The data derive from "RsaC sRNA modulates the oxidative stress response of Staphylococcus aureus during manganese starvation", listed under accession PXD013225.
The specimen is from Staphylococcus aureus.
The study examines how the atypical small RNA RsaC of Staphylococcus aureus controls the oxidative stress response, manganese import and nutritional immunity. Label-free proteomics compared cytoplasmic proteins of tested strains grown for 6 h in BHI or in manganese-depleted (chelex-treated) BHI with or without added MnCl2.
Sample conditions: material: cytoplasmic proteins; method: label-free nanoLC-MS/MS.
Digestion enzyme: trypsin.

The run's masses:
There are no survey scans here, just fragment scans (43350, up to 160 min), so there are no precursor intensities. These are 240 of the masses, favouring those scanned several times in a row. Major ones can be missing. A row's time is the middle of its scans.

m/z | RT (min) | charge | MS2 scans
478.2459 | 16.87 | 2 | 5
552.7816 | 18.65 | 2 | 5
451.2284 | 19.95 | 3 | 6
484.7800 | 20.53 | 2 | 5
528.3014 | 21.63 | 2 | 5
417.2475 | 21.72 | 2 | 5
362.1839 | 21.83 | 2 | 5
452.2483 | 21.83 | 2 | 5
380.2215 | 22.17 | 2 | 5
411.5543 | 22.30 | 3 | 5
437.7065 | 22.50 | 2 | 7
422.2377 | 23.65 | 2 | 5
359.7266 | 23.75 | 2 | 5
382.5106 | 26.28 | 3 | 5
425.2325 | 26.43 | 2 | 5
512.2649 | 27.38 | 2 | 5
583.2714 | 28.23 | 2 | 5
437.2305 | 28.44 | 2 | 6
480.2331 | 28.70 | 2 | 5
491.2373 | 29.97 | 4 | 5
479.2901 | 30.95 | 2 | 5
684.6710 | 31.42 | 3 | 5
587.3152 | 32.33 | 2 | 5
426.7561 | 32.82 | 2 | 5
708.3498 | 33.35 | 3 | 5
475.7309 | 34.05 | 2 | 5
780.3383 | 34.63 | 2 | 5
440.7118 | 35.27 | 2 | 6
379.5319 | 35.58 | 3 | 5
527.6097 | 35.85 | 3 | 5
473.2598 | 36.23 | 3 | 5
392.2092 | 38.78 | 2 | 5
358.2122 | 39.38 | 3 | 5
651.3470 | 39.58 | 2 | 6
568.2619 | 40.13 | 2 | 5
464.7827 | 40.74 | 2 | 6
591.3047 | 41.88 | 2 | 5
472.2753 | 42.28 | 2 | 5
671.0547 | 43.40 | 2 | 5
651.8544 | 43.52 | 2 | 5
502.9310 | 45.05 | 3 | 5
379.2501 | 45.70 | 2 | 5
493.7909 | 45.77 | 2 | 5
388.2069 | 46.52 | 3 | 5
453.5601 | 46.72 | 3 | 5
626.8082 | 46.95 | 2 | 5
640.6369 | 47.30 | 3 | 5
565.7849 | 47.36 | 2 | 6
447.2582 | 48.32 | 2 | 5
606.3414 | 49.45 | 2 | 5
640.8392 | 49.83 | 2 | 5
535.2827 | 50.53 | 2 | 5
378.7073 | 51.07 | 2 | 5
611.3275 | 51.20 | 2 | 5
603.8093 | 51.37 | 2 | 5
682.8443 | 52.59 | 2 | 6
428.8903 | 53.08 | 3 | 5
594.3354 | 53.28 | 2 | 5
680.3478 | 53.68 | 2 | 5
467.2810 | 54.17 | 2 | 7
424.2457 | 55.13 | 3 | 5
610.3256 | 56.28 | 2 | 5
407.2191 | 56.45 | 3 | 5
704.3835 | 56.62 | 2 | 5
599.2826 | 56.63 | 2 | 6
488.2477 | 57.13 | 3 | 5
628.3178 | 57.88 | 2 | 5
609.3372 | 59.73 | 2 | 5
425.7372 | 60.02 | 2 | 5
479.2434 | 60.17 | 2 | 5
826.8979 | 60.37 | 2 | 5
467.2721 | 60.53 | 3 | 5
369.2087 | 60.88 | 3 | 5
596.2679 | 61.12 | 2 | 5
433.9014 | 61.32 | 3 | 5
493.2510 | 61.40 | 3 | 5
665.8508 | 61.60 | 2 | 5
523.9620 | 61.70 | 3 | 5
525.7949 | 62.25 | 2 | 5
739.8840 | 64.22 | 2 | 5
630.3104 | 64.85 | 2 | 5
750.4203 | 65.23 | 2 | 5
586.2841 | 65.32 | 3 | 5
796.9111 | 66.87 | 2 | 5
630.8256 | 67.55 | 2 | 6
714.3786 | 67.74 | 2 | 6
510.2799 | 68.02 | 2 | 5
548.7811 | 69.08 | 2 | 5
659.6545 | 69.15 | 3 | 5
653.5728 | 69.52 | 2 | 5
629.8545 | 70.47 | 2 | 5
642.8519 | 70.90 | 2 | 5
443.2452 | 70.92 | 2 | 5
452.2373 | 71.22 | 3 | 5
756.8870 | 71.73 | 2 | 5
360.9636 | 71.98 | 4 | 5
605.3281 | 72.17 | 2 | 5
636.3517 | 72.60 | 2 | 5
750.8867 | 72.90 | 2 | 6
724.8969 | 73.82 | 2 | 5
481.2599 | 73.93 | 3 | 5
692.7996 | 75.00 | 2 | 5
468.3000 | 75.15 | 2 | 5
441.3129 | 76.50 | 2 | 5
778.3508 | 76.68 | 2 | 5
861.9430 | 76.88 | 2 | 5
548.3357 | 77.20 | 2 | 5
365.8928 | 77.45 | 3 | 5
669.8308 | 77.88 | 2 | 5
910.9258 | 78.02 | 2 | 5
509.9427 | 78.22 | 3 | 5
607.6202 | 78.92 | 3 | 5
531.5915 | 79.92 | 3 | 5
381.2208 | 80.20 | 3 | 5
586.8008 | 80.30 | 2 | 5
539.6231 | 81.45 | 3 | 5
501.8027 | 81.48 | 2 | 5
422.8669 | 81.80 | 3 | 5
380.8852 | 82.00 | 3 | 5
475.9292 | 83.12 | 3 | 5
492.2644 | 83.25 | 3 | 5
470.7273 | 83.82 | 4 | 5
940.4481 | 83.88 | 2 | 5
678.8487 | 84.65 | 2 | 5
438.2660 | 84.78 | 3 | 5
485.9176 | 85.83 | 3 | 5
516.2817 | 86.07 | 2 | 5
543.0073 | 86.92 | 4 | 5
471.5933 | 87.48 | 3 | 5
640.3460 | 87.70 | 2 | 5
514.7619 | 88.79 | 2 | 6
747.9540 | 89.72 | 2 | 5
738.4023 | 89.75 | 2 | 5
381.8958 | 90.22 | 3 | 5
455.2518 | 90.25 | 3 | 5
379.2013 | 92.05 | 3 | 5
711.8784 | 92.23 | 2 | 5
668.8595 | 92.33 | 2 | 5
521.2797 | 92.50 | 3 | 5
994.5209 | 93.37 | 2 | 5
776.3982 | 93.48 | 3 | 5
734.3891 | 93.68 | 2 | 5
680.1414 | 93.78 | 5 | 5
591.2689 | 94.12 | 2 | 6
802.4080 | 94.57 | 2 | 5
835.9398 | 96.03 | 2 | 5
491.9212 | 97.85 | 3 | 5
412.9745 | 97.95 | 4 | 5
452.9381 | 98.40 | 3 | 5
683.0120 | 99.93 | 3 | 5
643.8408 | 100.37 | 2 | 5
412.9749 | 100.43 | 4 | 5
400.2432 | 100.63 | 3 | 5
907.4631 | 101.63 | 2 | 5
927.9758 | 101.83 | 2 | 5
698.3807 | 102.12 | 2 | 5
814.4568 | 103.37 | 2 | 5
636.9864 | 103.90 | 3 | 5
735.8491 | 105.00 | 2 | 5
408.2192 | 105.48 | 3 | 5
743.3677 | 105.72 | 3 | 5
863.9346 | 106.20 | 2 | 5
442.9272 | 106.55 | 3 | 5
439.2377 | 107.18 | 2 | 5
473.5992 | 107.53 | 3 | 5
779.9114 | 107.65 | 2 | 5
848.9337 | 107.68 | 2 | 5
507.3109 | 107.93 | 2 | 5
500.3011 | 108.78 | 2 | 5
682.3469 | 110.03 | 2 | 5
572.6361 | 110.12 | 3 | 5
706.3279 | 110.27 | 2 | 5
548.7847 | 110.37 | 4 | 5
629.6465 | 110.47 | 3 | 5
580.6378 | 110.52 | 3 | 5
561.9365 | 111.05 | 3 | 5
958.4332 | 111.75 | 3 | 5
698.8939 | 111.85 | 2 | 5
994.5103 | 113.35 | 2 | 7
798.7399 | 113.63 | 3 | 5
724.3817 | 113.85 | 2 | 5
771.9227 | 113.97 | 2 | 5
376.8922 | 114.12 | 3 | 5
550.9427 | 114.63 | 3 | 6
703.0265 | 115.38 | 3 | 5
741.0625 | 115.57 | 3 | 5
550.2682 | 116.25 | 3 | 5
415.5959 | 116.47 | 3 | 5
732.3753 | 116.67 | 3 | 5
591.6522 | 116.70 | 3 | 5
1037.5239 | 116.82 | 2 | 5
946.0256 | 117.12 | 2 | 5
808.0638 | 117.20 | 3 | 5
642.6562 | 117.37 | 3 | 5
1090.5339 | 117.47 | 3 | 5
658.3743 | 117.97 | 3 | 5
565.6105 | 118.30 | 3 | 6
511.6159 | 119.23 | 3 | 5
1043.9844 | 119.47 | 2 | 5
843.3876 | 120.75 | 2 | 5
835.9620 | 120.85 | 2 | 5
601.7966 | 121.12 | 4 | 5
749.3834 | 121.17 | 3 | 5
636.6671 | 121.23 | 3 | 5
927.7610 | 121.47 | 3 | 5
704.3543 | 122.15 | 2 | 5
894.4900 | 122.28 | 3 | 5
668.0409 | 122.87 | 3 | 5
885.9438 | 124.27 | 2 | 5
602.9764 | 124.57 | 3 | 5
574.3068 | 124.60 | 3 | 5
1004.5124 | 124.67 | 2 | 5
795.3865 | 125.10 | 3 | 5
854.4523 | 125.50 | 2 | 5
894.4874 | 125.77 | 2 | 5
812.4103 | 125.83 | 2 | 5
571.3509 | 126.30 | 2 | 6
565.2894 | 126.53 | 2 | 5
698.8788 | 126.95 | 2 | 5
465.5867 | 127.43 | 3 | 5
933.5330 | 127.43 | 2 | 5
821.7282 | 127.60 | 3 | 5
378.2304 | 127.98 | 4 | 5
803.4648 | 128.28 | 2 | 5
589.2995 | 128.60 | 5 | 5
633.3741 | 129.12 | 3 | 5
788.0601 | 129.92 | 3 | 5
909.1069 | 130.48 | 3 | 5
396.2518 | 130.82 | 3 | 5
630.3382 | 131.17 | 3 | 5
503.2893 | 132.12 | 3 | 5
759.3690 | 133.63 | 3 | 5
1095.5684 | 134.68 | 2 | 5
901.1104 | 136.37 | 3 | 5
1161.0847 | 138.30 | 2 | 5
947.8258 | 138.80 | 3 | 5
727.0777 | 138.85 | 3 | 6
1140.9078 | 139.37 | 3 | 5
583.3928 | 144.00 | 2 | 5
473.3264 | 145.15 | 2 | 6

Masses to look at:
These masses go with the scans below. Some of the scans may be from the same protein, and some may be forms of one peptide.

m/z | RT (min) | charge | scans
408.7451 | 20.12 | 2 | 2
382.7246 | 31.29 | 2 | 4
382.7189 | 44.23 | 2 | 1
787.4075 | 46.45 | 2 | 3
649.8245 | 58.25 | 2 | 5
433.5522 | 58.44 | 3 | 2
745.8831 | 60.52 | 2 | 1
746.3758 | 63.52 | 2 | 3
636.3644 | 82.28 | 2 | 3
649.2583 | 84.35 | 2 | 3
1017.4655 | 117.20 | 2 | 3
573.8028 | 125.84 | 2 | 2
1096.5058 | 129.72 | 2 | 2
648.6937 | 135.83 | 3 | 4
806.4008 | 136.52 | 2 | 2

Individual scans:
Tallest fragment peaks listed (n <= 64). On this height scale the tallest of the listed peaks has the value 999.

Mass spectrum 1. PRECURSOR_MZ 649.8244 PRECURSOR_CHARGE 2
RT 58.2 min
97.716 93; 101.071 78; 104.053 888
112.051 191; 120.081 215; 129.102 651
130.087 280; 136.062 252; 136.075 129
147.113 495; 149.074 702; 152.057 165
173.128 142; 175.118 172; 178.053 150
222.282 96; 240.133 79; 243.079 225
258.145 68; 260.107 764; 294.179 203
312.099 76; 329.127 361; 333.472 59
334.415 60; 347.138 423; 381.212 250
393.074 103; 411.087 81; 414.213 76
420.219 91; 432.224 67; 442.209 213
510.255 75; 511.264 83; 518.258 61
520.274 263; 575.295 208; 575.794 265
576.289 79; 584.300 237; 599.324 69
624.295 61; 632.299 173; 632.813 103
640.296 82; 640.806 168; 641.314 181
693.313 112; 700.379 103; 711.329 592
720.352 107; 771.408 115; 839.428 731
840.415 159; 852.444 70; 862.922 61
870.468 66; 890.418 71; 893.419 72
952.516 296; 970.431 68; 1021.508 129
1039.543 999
Leading candidate: MQSIKSNESFK (confident)
Explained peaks: 147.113 [y1]; 294.179 [y2]; 381.212 [y3]; 510.255 [y4]; 624.295 [y5]; 711.329 [y6]; 839.428 [y7]; 420.219 [y7^2+]; 952.516 [y8]; 1039.543 [y9]; 520.274 [y9^2+]; 584.300 [y10^2+]; 260.107 [b2]; 347.138 [b3]; 129.102 [y1-H2O]; 130.087 [y1-NH3]; 693.313 [y6-H2O]; 511.264 [y9-H2O^2+]; 575.295 [y10-H2O^2+]; 575.794 [y10-NH3^2+]; 243.079 [b2-NH3]; 329.127 [b3-H2O]; 442.209 [b4-H2O]; 640.806 [parent-H2O^2+]; 641.314 [parent-NH3^2+]; 101.071 [imm. Q]; 104.053 [imm. M]; 120.081 [imm. F]

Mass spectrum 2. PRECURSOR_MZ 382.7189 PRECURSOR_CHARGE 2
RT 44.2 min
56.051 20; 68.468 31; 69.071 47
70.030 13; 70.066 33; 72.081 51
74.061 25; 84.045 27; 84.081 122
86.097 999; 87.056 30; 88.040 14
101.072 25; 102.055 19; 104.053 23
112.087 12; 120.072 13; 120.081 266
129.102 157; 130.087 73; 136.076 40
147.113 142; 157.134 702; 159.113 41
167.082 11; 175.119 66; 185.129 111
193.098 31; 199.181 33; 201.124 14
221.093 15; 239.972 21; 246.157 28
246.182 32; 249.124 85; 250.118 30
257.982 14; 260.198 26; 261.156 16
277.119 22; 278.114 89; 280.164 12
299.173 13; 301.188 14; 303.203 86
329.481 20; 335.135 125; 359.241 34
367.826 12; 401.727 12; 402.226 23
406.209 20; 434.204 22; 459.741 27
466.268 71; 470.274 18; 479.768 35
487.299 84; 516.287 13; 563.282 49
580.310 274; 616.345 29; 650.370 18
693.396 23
Leading candidate: AINYGVK (confident)
Explained peaks: 147.113 [y1]; 246.182 [y2]; 303.203 [y3]; 466.268 [y4]; 580.310 [y5]; 693.396 [y6]; 185.129 [b2]; 299.173 [b3]; 129.102 [y1-H2O]; 130.087 [y1-NH3]; 563.282 [y5-NH3]; 157.134 [a2]; 193.098 [int(YG-CO)]; 221.093 [int(YG)]; 250.118 [int(NY-CO)]; 278.114 [int(NY)]; 335.135 [int(NYG)]; 434.204 [int(NYGV)]; 72.081 [imm. V]; 84.081 [imm. K-NH3]; 86.097 [imm. L/I]; 87.056 [imm. N]; 136.076 [imm. Y]

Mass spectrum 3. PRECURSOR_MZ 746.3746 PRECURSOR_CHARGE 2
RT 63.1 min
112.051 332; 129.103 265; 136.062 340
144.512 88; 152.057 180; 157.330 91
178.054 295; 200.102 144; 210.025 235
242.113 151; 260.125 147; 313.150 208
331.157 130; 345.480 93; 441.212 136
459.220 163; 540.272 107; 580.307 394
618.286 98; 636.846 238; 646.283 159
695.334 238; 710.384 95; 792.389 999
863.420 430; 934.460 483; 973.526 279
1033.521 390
Leading candidate: TGTAQVAAPN[Deamidated]GGGYVK (confident)
Explained peaks: 580.307 [y6]; 695.334 [y7]; 792.389 [y8]; 863.420 [y9]; 934.460 [y10]; 1033.521 [y11]; 260.125 [b3]; 331.157 [b4]; 459.220 [b5]; 129.103 [y1-H2O]; 242.113 [b3-H2O]; 313.150 [b4-H2O]; 441.212 [b5-H2O]; 540.272 [b6-H2O]; 200.102 [int(AQ)]

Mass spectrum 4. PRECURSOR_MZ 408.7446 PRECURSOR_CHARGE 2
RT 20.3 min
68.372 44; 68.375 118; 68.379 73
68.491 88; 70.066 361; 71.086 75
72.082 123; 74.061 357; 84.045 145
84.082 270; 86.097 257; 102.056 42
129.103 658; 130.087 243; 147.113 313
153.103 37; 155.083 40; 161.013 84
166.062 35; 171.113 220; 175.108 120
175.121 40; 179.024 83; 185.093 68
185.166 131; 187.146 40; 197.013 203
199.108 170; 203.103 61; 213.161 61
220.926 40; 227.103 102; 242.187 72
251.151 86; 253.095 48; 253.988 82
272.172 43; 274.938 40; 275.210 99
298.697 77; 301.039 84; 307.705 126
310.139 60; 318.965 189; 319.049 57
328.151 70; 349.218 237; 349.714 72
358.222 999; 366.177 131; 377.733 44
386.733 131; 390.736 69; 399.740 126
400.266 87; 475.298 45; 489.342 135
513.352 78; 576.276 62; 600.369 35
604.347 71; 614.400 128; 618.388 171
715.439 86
Leading candidate: TPETLKK (confident)
Explained peaks: 147.113 [y1]; 275.210 [y2]; 489.342 [y4]; 618.388 [y5]; 715.439 [y6]; 358.222 [y6^2+]; 199.108 [b2]; 328.151 [b3]; 129.103 [y1-H2O]; 130.087 [y1-NH3]; 600.369 [y5-H2O]; 349.218 [y6-H2O^2+]; 349.714 [y6-NH3^2+]; 310.139 [b3-H2O]; 74.061 [a1]; 171.113 [a2]; 399.740 [parent-H2O^2+]; 227.103 [int(PE)]; 242.187 [int(LK)]; 70.066 [imm. P]; 84.045 [imm. E-H2O]; 84.082 [imm. K-NH3]; 86.097 [imm. L/I]; 102.056 [imm. E]

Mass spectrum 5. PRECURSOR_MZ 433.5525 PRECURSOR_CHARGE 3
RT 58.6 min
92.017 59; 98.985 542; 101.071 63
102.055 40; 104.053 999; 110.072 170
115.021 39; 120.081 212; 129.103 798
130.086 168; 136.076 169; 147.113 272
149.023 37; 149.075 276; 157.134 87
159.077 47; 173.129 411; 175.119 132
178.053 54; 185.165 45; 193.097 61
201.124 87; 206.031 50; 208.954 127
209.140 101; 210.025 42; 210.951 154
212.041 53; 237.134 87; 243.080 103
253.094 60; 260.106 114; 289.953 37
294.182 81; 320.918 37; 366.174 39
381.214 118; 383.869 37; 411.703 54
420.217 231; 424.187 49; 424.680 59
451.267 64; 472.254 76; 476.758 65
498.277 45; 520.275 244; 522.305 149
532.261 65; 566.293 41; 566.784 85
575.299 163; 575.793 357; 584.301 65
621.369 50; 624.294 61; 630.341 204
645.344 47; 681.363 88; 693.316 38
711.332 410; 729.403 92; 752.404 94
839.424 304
Same neutral mass as scan 1, in a different charge state and at about the same time. Shared peaks include that scan's y2, y3, y5, y6, y7, y7^2+, y9^2+ and y10^2+.
Leading candidate: MQSIKSNESFK (confident)
Explained peaks: 147.113 [y1]; 294.182 [y2]; 381.214 [y3]; 624.294 [y5]; 711.332 [y6]; 839.424 [y7]; 420.217 [y7^2+]; 476.758 [y8^2+]; 520.275 [y9^2+]; 584.301 [y10^2+]; 260.106 [b2]; 129.103 [y1-H2O]; 130.086 [y1-NH3]; 693.316 [y6-H2O]; 411.703 [y7-NH3^2+]; 575.299 [y10-H2O^2+]; 575.793 [y10-NH3^2+]; 243.080 [b2-NH3]; 173.129 [int(SI-CO)]; 201.124 [int(SI)]; 101.071 [imm. Q]; 102.055 [imm. E]; 104.053 [imm. M]; 120.081 [imm. F]

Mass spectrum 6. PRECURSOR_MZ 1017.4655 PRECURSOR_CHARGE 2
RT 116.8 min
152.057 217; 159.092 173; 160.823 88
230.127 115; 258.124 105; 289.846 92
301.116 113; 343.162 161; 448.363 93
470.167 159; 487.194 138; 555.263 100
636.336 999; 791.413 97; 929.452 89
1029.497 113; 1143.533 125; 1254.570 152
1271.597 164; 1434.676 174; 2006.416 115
Leading candidate: WANDLYQNTYEPGSTFK (fairly confident)
Explained peaks: 636.336 [y6]; 1029.497 [y9]; 1143.533 [y10]; 1271.597 [y11]; 258.124 [b2]; 487.194 [b4]; 1254.570 [y11-NH3]; 470.167 [b4-NH3]; 230.127 [a2]; 301.116 [int(AND)]; 343.162 [int(NDL)]; 159.092 [imm. W]

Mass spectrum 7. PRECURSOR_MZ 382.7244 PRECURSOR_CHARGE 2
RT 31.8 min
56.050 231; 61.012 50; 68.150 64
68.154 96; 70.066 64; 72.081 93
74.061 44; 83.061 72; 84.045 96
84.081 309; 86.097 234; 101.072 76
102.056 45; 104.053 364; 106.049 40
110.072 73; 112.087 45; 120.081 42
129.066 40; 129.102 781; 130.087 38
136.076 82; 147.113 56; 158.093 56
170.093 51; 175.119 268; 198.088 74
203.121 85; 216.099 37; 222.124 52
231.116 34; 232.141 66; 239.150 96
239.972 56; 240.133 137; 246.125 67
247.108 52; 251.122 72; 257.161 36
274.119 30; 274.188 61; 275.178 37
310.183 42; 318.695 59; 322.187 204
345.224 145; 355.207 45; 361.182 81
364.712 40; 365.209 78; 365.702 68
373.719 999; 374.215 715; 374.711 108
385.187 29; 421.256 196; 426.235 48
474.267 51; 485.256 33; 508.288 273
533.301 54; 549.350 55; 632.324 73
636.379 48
Leading candidate: AGKLYGR (leaning)
Explained peaks: 175.119 [y1]; 232.141 [y2]; 508.288 [y4]; 636.379 [y5]; 318.695 [y5^2+]; 129.066 [b2]; 257.161 [b3]; 158.093 [y1-NH3]; 310.183 [y5-NH3^2+]; 239.150 [b3-H2O]; 240.133 [b3-NH3]; 101.072 [a2]; 373.719 [parent-H2O^2+]; 374.215 [parent-NH3^2+]; 84.081 [imm. K-NH3]; 86.097 [imm. L/I]; 112.087 [imm. R-NH3]; 136.076 [imm. Y]

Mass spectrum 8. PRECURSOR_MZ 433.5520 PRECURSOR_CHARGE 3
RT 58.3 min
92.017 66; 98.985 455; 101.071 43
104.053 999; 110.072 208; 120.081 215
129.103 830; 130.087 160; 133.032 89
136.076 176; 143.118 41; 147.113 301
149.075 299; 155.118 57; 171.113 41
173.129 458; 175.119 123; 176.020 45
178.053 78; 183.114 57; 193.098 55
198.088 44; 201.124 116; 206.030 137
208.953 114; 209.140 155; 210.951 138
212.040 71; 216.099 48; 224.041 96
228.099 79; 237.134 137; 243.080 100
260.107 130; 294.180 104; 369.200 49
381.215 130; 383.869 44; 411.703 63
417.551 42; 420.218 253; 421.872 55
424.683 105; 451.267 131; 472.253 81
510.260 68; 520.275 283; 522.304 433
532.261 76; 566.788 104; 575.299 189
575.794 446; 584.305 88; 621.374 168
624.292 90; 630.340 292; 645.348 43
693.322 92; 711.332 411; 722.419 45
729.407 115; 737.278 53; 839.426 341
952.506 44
Same neutral mass as scan 1, in a different charge state and at about the same time. Shared peaks include that scan's y3, y4, y6, y7, y7^2+, y8, y9^2+ and y10^2+.
Leading candidate: MQSIKSNESFK (confident)
Explained peaks: 147.113 [y1]; 294.180 [y2]; 381.215 [y3]; 510.260 [y4]; 711.332 [y6]; 839.426 [y7]; 420.218 [y7^2+]; 952.506 [y8]; 520.275 [y9^2+]; 584.305 [y10^2+]; 260.107 [b2]; 129.103 [y1-H2O]; 130.087 [y1-NH3]; 693.322 [y6-H2O]; 411.703 [y7-NH3^2+]; 575.299 [y10-H2O^2+]; 575.794 [y10-NH3^2+]; 243.080 [b2-NH3]; 173.129 [int(SI-CO)]; 183.114 [int(SI-H2O)]; 198.088 [int(QS-H2O)]; 201.124 [int(SI)]; 216.099 [int(QS)]; 101.071 [imm. Q]; 104.053 [imm. M]; 120.081 [imm. F]

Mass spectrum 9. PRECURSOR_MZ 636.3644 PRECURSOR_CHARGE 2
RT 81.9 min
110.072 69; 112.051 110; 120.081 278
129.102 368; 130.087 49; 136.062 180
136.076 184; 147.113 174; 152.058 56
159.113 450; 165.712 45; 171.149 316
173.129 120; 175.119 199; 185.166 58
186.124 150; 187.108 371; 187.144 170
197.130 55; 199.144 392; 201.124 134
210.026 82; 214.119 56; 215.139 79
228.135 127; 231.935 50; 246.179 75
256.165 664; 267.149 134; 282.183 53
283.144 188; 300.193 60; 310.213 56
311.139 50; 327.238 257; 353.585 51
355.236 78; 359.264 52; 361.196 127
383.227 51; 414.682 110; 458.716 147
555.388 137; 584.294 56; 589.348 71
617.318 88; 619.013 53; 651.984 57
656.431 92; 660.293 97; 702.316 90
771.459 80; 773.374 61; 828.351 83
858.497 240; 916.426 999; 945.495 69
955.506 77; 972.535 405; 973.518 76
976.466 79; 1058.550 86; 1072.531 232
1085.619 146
Leading candidate: SVINSDTPVIVK (confident)
Explained peaks: 147.113 [y1]; 246.179 [y2]; 359.264 [y3]; 555.388 [y5]; 656.431 [y6]; 771.459 [y7]; 858.497 [y8]; 972.535 [y9]; 1085.619 [y10]; 187.108 [b2]; 300.193 [b3]; 129.102 [y1-H2O]; 130.087 [y1-NH3]; 955.506 [y9-NH3]; 282.183 [b3-H2O]; 159.113 [a2]; 310.213 [int(PVI)]
Another precursor seems to contribute: VVGVPSDQWQR, charge 2, m/z 635.83; its peaks: 175.119 [y1]; 199.144 [b2]; 256.165 [b3]; 355.236 [b4]; 617.318 [y4]; 916.426 [y7]

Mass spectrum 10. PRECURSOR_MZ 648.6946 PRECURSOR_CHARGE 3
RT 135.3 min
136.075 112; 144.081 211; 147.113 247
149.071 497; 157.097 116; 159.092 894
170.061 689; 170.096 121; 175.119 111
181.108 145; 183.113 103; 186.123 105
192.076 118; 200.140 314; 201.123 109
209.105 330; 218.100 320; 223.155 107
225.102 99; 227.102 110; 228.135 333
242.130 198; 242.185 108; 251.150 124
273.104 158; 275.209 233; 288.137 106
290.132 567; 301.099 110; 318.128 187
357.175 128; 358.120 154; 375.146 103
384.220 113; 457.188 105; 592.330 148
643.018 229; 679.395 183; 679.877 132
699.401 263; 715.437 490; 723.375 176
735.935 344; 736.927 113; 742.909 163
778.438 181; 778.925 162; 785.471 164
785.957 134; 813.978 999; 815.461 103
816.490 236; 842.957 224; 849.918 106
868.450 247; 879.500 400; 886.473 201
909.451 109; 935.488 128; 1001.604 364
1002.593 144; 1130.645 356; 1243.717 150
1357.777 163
Compared with scan 4, this peptide measures about 1127.59 Da heavier. The peaks in common include that scan's y1, y2 and y6.
Leading candidate: WMGVLNLEGKTPETLKK (confident)
Explained peaks: 147.113 [y1]; 275.209 [y2]; 715.437 [y6]; 816.490 [y7]; 1001.604 [y9]; 1130.645 [y10]; 1243.717 [y11]; 1357.777 [y12]; 679.395 [y12^2+]; 735.935 [y13^2+]; 785.471 [y14^2+]; 813.978 [y15^2+]; 879.500 [y16^2+]; 318.128 [b2]; 375.146 [b3]; 290.132 [a2]; 643.018 [parent-NH3^3+]; 157.097 [int(GV)]; 186.123 [int(GK)]; 200.140 [int(LN-CO)]; 227.102 [int(PE)]; 228.135 [int(LN)]; 288.137 [int(MGV)]; 159.092 [imm. W]

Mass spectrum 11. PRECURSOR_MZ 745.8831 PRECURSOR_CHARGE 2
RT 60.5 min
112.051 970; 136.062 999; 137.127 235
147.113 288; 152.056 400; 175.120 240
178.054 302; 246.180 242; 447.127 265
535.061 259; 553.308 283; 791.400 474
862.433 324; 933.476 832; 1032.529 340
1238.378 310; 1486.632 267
Relative to scan 3, this peptide measures about 0.98 Da lighter. Moved by the same mass: scan 3's y8 to 791.400, y9 to 862.433, y10 to 933.476, y11 to 1032.529.
Leading candidate: TGTAQVAAPNGGGYVK (fairly confident)
Explained peaks: 147.113 [y1]; 246.180 [y2]; 791.400 [y8]; 862.433 [y9]; 933.476 [y10]; 1032.529 [y11]

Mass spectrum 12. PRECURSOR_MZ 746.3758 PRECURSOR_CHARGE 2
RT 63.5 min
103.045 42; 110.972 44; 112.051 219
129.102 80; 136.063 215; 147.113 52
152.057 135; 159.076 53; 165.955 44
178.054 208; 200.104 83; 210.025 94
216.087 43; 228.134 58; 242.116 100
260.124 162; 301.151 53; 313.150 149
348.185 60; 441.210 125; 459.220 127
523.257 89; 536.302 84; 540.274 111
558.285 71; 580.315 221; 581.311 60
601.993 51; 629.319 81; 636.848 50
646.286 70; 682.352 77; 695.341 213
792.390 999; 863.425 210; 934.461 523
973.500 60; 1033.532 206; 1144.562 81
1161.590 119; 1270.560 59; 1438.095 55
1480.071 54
Same precursor as scan 3 and at about the same time. Shared peaks include that scan's b3, b5, y6, y7, y8, y9, y10 and y11.
Leading candidate: TGTAQVAAPN[Deamidated]GGGYVK (confident)
Explained peaks: 147.113 [y1]; 580.315 [y6]; 695.341 [y7]; 792.390 [y8]; 863.425 [y9]; 934.461 [y10]; 1033.532 [y11]; 1161.590 [y12]; 159.076 [b2]; 260.124 [b3]; 459.220 [b5]; 558.285 [b6]; 629.319 [b7]; 129.102 [y1-H2O]; 1144.562 [y12-NH3]; 242.116 [b3-H2O]; 313.150 [b4-H2O]; 441.210 [b5-H2O]; 540.274 [b6-H2O]; 682.352 [b8-H2O]; 200.104 [int(AQ)]; 228.134 [int(QV)]; 301.151 [int(TAQ)]

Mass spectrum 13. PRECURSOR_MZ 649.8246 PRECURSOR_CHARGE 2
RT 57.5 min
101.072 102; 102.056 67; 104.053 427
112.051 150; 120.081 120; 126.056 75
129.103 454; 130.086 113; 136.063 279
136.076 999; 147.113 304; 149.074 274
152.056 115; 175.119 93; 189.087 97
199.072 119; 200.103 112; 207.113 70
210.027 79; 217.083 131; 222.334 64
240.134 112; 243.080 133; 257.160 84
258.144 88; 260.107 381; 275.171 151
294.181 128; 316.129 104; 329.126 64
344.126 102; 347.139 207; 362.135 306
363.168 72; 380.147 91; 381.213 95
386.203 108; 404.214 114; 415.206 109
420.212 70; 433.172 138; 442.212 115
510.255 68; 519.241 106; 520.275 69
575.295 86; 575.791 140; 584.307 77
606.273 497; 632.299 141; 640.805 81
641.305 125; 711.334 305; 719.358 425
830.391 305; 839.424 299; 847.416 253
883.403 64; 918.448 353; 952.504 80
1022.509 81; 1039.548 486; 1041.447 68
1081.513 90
The same precursor as scan 1. The peaks in common include that scan's y4, y6, y7, y7^2+, y8, y9, y9^2+ and y10^2+.
Leading candidate: MQSIKSNESFK (confident)
Explained peaks: 147.113 [y1]; 294.181 [y2]; 381.213 [y3]; 510.255 [y4]; 711.334 [y6]; 839.424 [y7]; 420.212 [y7^2+]; 952.504 [y8]; 1039.548 [y9]; 520.275 [y9^2+]; 584.307 [y10^2+]; 260.107 [b2]; 347.139 [b3]; 918.448 [b8]; 129.103 [y1-H2O]; 130.086 [y1-NH3]; 1022.509 [y9-NH3]; 575.295 [y10-H2O^2+]; 575.791 [y10-NH3^2+]; 243.080 [b2-NH3]; 329.126 [b3-H2O]; 442.212 [b4-H2O]; 641.305 [parent-NH3^2+]; 101.072 [imm. Q]; 102.056 [imm. E]; 104.053 [imm. M]; 120.081 [imm. F]
Another precursor seems to contribute: ESYAQLSDEQK, charge 2, m/z 649.30; its peaks: 217.083 [b2]; 275.171 [y2]; 380.147 [b3]; 404.214 [y3]; 519.241 [y4]; 606.273 [y5]; 719.358 [y6]; 847.416 [y7]; 1081.513 [y9]

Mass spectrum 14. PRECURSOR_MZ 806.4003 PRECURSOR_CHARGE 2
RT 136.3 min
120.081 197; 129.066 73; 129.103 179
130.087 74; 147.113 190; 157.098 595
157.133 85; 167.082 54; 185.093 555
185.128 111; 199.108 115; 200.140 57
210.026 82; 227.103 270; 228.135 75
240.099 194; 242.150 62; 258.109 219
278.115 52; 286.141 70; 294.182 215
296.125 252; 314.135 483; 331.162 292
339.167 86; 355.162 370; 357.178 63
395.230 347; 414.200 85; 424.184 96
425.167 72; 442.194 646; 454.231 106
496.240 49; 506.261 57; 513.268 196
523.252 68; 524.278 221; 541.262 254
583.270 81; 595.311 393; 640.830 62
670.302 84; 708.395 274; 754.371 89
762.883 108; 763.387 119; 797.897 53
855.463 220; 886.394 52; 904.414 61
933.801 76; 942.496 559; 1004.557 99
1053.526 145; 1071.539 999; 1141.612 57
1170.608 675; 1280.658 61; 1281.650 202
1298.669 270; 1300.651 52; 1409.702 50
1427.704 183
Leading candidate: SPEQVESFLAETFK (confident)
Explained peaks: 147.113 [y1]; 294.182 [y2]; 395.230 [y3]; 524.278 [y4]; 595.311 [y5]; 708.395 [y6]; 855.463 [y7]; 942.496 [y8]; 1071.539 [y9]; 1170.608 [y10]; 1298.669 [y11]; 1427.704 [y12]; 762.883 [y13^2+]; 185.093 [b2]; 314.135 [b3]; 442.194 [b4]; 541.262 [b5]; 670.302 [b6]; 904.414 [b8]; 129.103 [y1-H2O]; 130.087 [y1-NH3]; 506.261 [y4-H2O]; 1053.526 [y9-H2O]; 1280.658 [y11-H2O]; 1281.650 [y11-NH3]; 640.830 [y11-H2O^2+]; 1409.702 [y12-H2O]; 754.371 [y13-NH3^2+]; 167.082 [b2-H2O]; 296.125 [b3-H2O]; 424.184 [b4-H2O]; 425.167 [b4-NH3]; 523.252 [b5-H2O]; 886.394 [b8-H2O]; 157.098 [a2]; 286.141 [a3]; 414.200 [a4]; 513.268 [a5]; 157.133 [int(LA-CO)]; 185.128 [int(LA)]; 199.108 [int(PE-CO)]; 200.140 [int(QV-CO)]; 227.103 [int(PE)]; 228.135 [int(QV)]; 240.099 [int(EQ-H2O)]; 258.109 [int(EQ)]; 339.167 [int(EQV-H2O)]; 355.162 [int(PEQ)]; 357.178 [int(EQV)]; 454.231 [int(PEQV)]; 583.270 [int(PEQVE)]; 120.081 [imm. F]; 763.387 [y13^2+ M+1]

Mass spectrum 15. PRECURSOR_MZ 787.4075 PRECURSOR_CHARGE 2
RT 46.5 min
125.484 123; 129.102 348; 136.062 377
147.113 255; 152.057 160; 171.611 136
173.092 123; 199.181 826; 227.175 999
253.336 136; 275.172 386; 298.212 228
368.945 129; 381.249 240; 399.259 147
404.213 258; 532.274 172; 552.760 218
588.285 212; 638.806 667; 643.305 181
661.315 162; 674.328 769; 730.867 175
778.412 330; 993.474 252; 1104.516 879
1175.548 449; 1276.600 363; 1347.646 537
Leading candidate: LLATAGEEKEQEGAK (confident)
Explained peaks: 147.113 [y1]; 275.172 [y3]; 404.213 [y4]; 532.274 [y5]; 661.315 [y6]; 1104.516 [y10]; 552.760 [y10^2+]; 1175.548 [y11]; 588.285 [y11^2+]; 1276.600 [y12]; 638.806 [y12^2+]; 1347.646 [y13]; 674.328 [y13^2+]; 730.867 [y14^2+]; 227.175 [b2]; 298.212 [b3]; 399.259 [b4]; 129.102 [y1-H2O]; 643.305 [y6-H2O]; 381.249 [b4-H2O]; 199.181 [a2]; 778.412 [parent-H2O^2+]; 173.092 [int(AT)]

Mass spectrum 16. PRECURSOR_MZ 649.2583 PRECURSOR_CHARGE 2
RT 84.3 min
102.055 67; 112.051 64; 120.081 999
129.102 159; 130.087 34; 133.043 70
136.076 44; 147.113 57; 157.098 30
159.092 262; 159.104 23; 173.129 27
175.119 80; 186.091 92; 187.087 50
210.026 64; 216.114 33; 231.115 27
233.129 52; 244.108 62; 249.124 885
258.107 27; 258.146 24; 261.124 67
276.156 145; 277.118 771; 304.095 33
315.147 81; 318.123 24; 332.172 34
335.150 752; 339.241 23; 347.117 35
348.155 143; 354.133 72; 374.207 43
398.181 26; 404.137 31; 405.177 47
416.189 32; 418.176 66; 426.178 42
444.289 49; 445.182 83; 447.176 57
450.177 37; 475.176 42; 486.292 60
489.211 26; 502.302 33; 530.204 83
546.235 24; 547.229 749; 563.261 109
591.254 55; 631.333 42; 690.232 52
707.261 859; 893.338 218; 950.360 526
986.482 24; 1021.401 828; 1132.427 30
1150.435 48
Leading candidate: FEAGWC[Carbamidomethyl]PDC[Carbamidomethyl]R (confident)
Explained peaks: 175.119 [y1]; 335.150 [y2]; 450.177 [y3]; 547.229 [y4]; 707.261 [y5]; 354.133 [y5^2+]; 893.338 [y6]; 447.176 [y6^2+]; 950.360 [y7]; 1021.401 [y8]; 1150.435 [y9]; 277.118 [b2]; 348.155 [b3]; 405.177 [b4]; 591.254 [b5]; 318.123 [y2-NH3]; 530.204 [y4-NH3]; 690.232 [y5-NH3]; 1132.427 [y9-H2O]; 249.124 [a2]; 563.261 [a5]; 216.114 [int(GW-CO)]; 244.108 [int(GW)]; 258.107 [int(EAG)]; 315.147 [int(AGW)]; 347.117 [int(WC[Carbamidomethyl])]; 404.137 [int(GWC[Carbamidomethyl])]; 475.176 [int(AGWC[Carbamidomethyl])]; 102.055 [imm. E]; 120.081 [imm. F]; 133.043 [imm. C(cam)]; 159.092 [imm. W]

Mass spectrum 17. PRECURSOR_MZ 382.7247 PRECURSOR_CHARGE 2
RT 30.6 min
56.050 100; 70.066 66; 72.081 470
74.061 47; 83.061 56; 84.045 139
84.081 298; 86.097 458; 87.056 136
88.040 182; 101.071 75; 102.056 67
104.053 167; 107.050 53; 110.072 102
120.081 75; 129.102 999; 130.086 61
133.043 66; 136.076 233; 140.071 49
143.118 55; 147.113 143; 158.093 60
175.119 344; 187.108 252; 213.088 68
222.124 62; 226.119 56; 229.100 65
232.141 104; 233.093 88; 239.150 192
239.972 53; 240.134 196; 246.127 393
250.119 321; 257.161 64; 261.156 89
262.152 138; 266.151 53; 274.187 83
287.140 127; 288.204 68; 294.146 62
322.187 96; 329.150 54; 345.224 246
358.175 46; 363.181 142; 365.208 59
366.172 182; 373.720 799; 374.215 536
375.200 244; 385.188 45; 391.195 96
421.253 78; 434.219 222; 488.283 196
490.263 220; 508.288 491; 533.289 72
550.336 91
Leading candidate: AGKLYGR (tentative)
Explained peaks: 175.119 [y1]; 232.141 [y2]; 508.288 [y4]; 257.161 [b3]; 158.093 [y1-NH3]; 239.150 [b3-H2O]; 240.134 [b3-NH3]; 101.071 [a2]; 373.720 [parent-H2O^2+]; 374.215 [parent-NH3^2+]; 84.081 [imm. K-NH3]; 86.097 [imm. L/I]; 136.076 [imm. Y]

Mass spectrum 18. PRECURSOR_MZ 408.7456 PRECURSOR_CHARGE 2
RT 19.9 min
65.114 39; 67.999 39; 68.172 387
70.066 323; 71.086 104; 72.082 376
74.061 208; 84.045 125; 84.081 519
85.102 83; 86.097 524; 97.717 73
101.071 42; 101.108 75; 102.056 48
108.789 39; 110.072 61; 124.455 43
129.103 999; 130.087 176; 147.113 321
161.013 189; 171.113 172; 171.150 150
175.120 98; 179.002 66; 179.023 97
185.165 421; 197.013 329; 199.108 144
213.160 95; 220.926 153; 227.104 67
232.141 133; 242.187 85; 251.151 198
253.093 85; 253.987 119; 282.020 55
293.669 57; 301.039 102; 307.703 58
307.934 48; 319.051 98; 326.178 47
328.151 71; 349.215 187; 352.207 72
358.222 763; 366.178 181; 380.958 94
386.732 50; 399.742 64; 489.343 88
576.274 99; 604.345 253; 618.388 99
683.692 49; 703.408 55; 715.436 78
Same precursor as scan 4 and at about the same time. Shared peaks include scan 4's b2, b3, y1, y4, y5, y6 and y6^2+.
Leading candidate: TPETLKK (confident)
Explained peaks: 147.113 [y1]; 489.343 [y4]; 618.388 [y5]; 715.436 [y6]; 358.222 [y6^2+]; 199.108 [b2]; 328.151 [b3]; 129.103 [y1-H2O]; 130.087 [y1-NH3]; 349.215 [y6-H2O^2+]; 74.061 [a1]; 171.113 [a2]; 399.742 [parent-H2O^2+]; 70.066 [imm. P]; 84.045 [imm. E-H2O]; 84.081 [imm. K-NH3]; 86.097 [imm. L/I]; 101.108 [imm. K]; 102.056 [imm. E]

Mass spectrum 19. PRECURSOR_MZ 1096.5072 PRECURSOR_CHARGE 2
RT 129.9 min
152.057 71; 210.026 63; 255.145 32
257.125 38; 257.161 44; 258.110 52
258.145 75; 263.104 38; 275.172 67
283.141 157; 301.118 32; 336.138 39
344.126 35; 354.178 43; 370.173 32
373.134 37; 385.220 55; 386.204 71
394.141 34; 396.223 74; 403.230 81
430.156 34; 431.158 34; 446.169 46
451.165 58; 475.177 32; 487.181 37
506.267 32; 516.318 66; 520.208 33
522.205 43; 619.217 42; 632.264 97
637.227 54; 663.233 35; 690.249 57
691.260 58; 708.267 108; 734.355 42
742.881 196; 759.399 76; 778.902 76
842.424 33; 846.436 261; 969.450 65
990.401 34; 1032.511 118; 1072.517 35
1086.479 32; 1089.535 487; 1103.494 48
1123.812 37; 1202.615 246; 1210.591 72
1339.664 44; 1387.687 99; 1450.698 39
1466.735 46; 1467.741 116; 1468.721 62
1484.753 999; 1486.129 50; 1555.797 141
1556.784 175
Leading candidate: GMFDGEAPGQIGWSNELQQK (confident)
Explained peaks: 275.172 [y2]; 403.230 [y3]; 516.318 [y4]; 759.399 [y6]; 846.436 [y7]; 1032.511 [y8]; 1089.535 [y9]; 1202.615 [y10]; 1387.687 [y12]; 1484.753 [y13]; 742.881 [y13^2+]; 1555.797 [y14]; 336.138 [b3]; 451.165 [b4]; 637.227 [b6]; 708.267 [b7]; 990.401 [b10]; 1103.494 [b11]; 257.161 [y2-H2O]; 258.145 [y2-NH3]; 385.220 [y3-H2O]; 386.204 [y3-NH3]; 1072.517 [y9-NH3]; 1466.735 [y13-H2O]; 1467.741 [y13-NH3]; 619.217 [b6-H2O]; 690.249 [b7-H2O]; 257.125 [int(QQ)]; 258.110 [int(GEA)]; 263.104 [int(FD)]; 283.141 [int(PGQ)]; 354.178 [int(APGQ)]; 373.134 [int(DGEA)]; 394.141 [int(MFD)]; 396.223 [int(PGQI)]

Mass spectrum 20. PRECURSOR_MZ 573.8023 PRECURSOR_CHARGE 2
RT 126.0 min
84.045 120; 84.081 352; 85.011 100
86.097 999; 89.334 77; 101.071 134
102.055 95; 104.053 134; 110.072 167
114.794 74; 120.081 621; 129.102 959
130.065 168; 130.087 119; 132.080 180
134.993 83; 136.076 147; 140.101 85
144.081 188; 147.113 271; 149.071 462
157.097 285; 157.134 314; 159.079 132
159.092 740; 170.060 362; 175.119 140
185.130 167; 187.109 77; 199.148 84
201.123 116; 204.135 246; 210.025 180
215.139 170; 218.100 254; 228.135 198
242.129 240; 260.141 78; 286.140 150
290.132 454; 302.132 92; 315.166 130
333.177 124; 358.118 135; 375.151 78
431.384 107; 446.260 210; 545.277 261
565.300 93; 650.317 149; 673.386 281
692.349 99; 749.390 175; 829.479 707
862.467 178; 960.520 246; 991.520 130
Compared with scan 10, the neutral mass is about 797.47 Da lighter. The peaks in common include that scan's b3 and y1. Shifted by that mass: scan 10's y9 to 204.135 (y2 here), y10 to 333.177 (y3 here).
Leading candidate: WMGVLNLEGK (confident)
Explained peaks: 147.113 [y1]; 204.135 [y2]; 333.177 [y3]; 446.260 [y4]; 673.386 [y6]; 829.479 [y8]; 960.520 [y9]; 375.151 [b3]; 129.102 [y1-H2O]; 130.087 [y1-NH3]; 187.109 [y2-NH3]; 315.166 [y3-H2O]; 290.132 [a2]; 84.045 [imm. E-H2O]; 84.081 [imm. K-NH3]; 86.097 [imm. L/I]; 102.055 [imm. E]; 104.053 [imm. M]; 159.092 [imm. W]

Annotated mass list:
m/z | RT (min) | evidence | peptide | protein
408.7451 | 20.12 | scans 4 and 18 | TPETLKK | femB
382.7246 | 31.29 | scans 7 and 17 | AGKLYGR (uncertain) | dapE, if the peptide is right
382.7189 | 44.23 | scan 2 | AINYGVK | femB
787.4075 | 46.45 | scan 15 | LLATAGEEKEQEGAK | dapE
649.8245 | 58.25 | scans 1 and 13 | MQSIKSNESFK | Thioredoxin family protein (A0AAW4Y785)
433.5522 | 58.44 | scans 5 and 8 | MQSIKSNESFK | Thioredoxin family protein (A0AAW4Y785)
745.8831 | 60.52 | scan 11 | TGTAQVAAPNGGGYVK | pbp1
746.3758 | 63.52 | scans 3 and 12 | TGTAQVAAPN[Deamidated]GGGYVK | pbp1
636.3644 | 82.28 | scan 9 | SVINSDTPVIVK | Thioredoxin family protein (A0AAW4Y785)
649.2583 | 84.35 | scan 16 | FEAGWC[Carbamidomethyl]PDC[Carbamidomethyl]R | Thioredoxin family protein (A0AAW4Y785)
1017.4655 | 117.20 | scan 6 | WANDLYQNTYEPGSTFK | pbp1
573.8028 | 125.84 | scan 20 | WMGVLNLEGK | femB
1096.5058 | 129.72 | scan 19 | GMFDGEAPGQIGWSNELQQK | pbp1
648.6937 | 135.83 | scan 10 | WMGVLNLEGKTPETLKK | femB
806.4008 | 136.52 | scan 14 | SPEQVESFLAETFK | a variant or close relative of Thioredoxin family protein (A0AAW4Y785)

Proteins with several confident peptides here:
- Scans 1, 5, 8, 9, 13, 14 and 16: 4 peptides of Thioredoxin family protein (LB359_05375, A0AAW4Y785) or of its close relatives.
- Scans 2, 4, 10, 18 and 20: 4 peptides of Aminoacyltransferase FemB (femB, P0A0A8). These scans cover residues 158-174 and 187-193 of its 419 residues.
- Scans 3, 6, 11, 12 and 19: 3 peptides of Penicillin binding protein 1 (pbp1, A0A218M136). These scans cover residues 301-317, 400-419 and 514-529 of its 744 residues.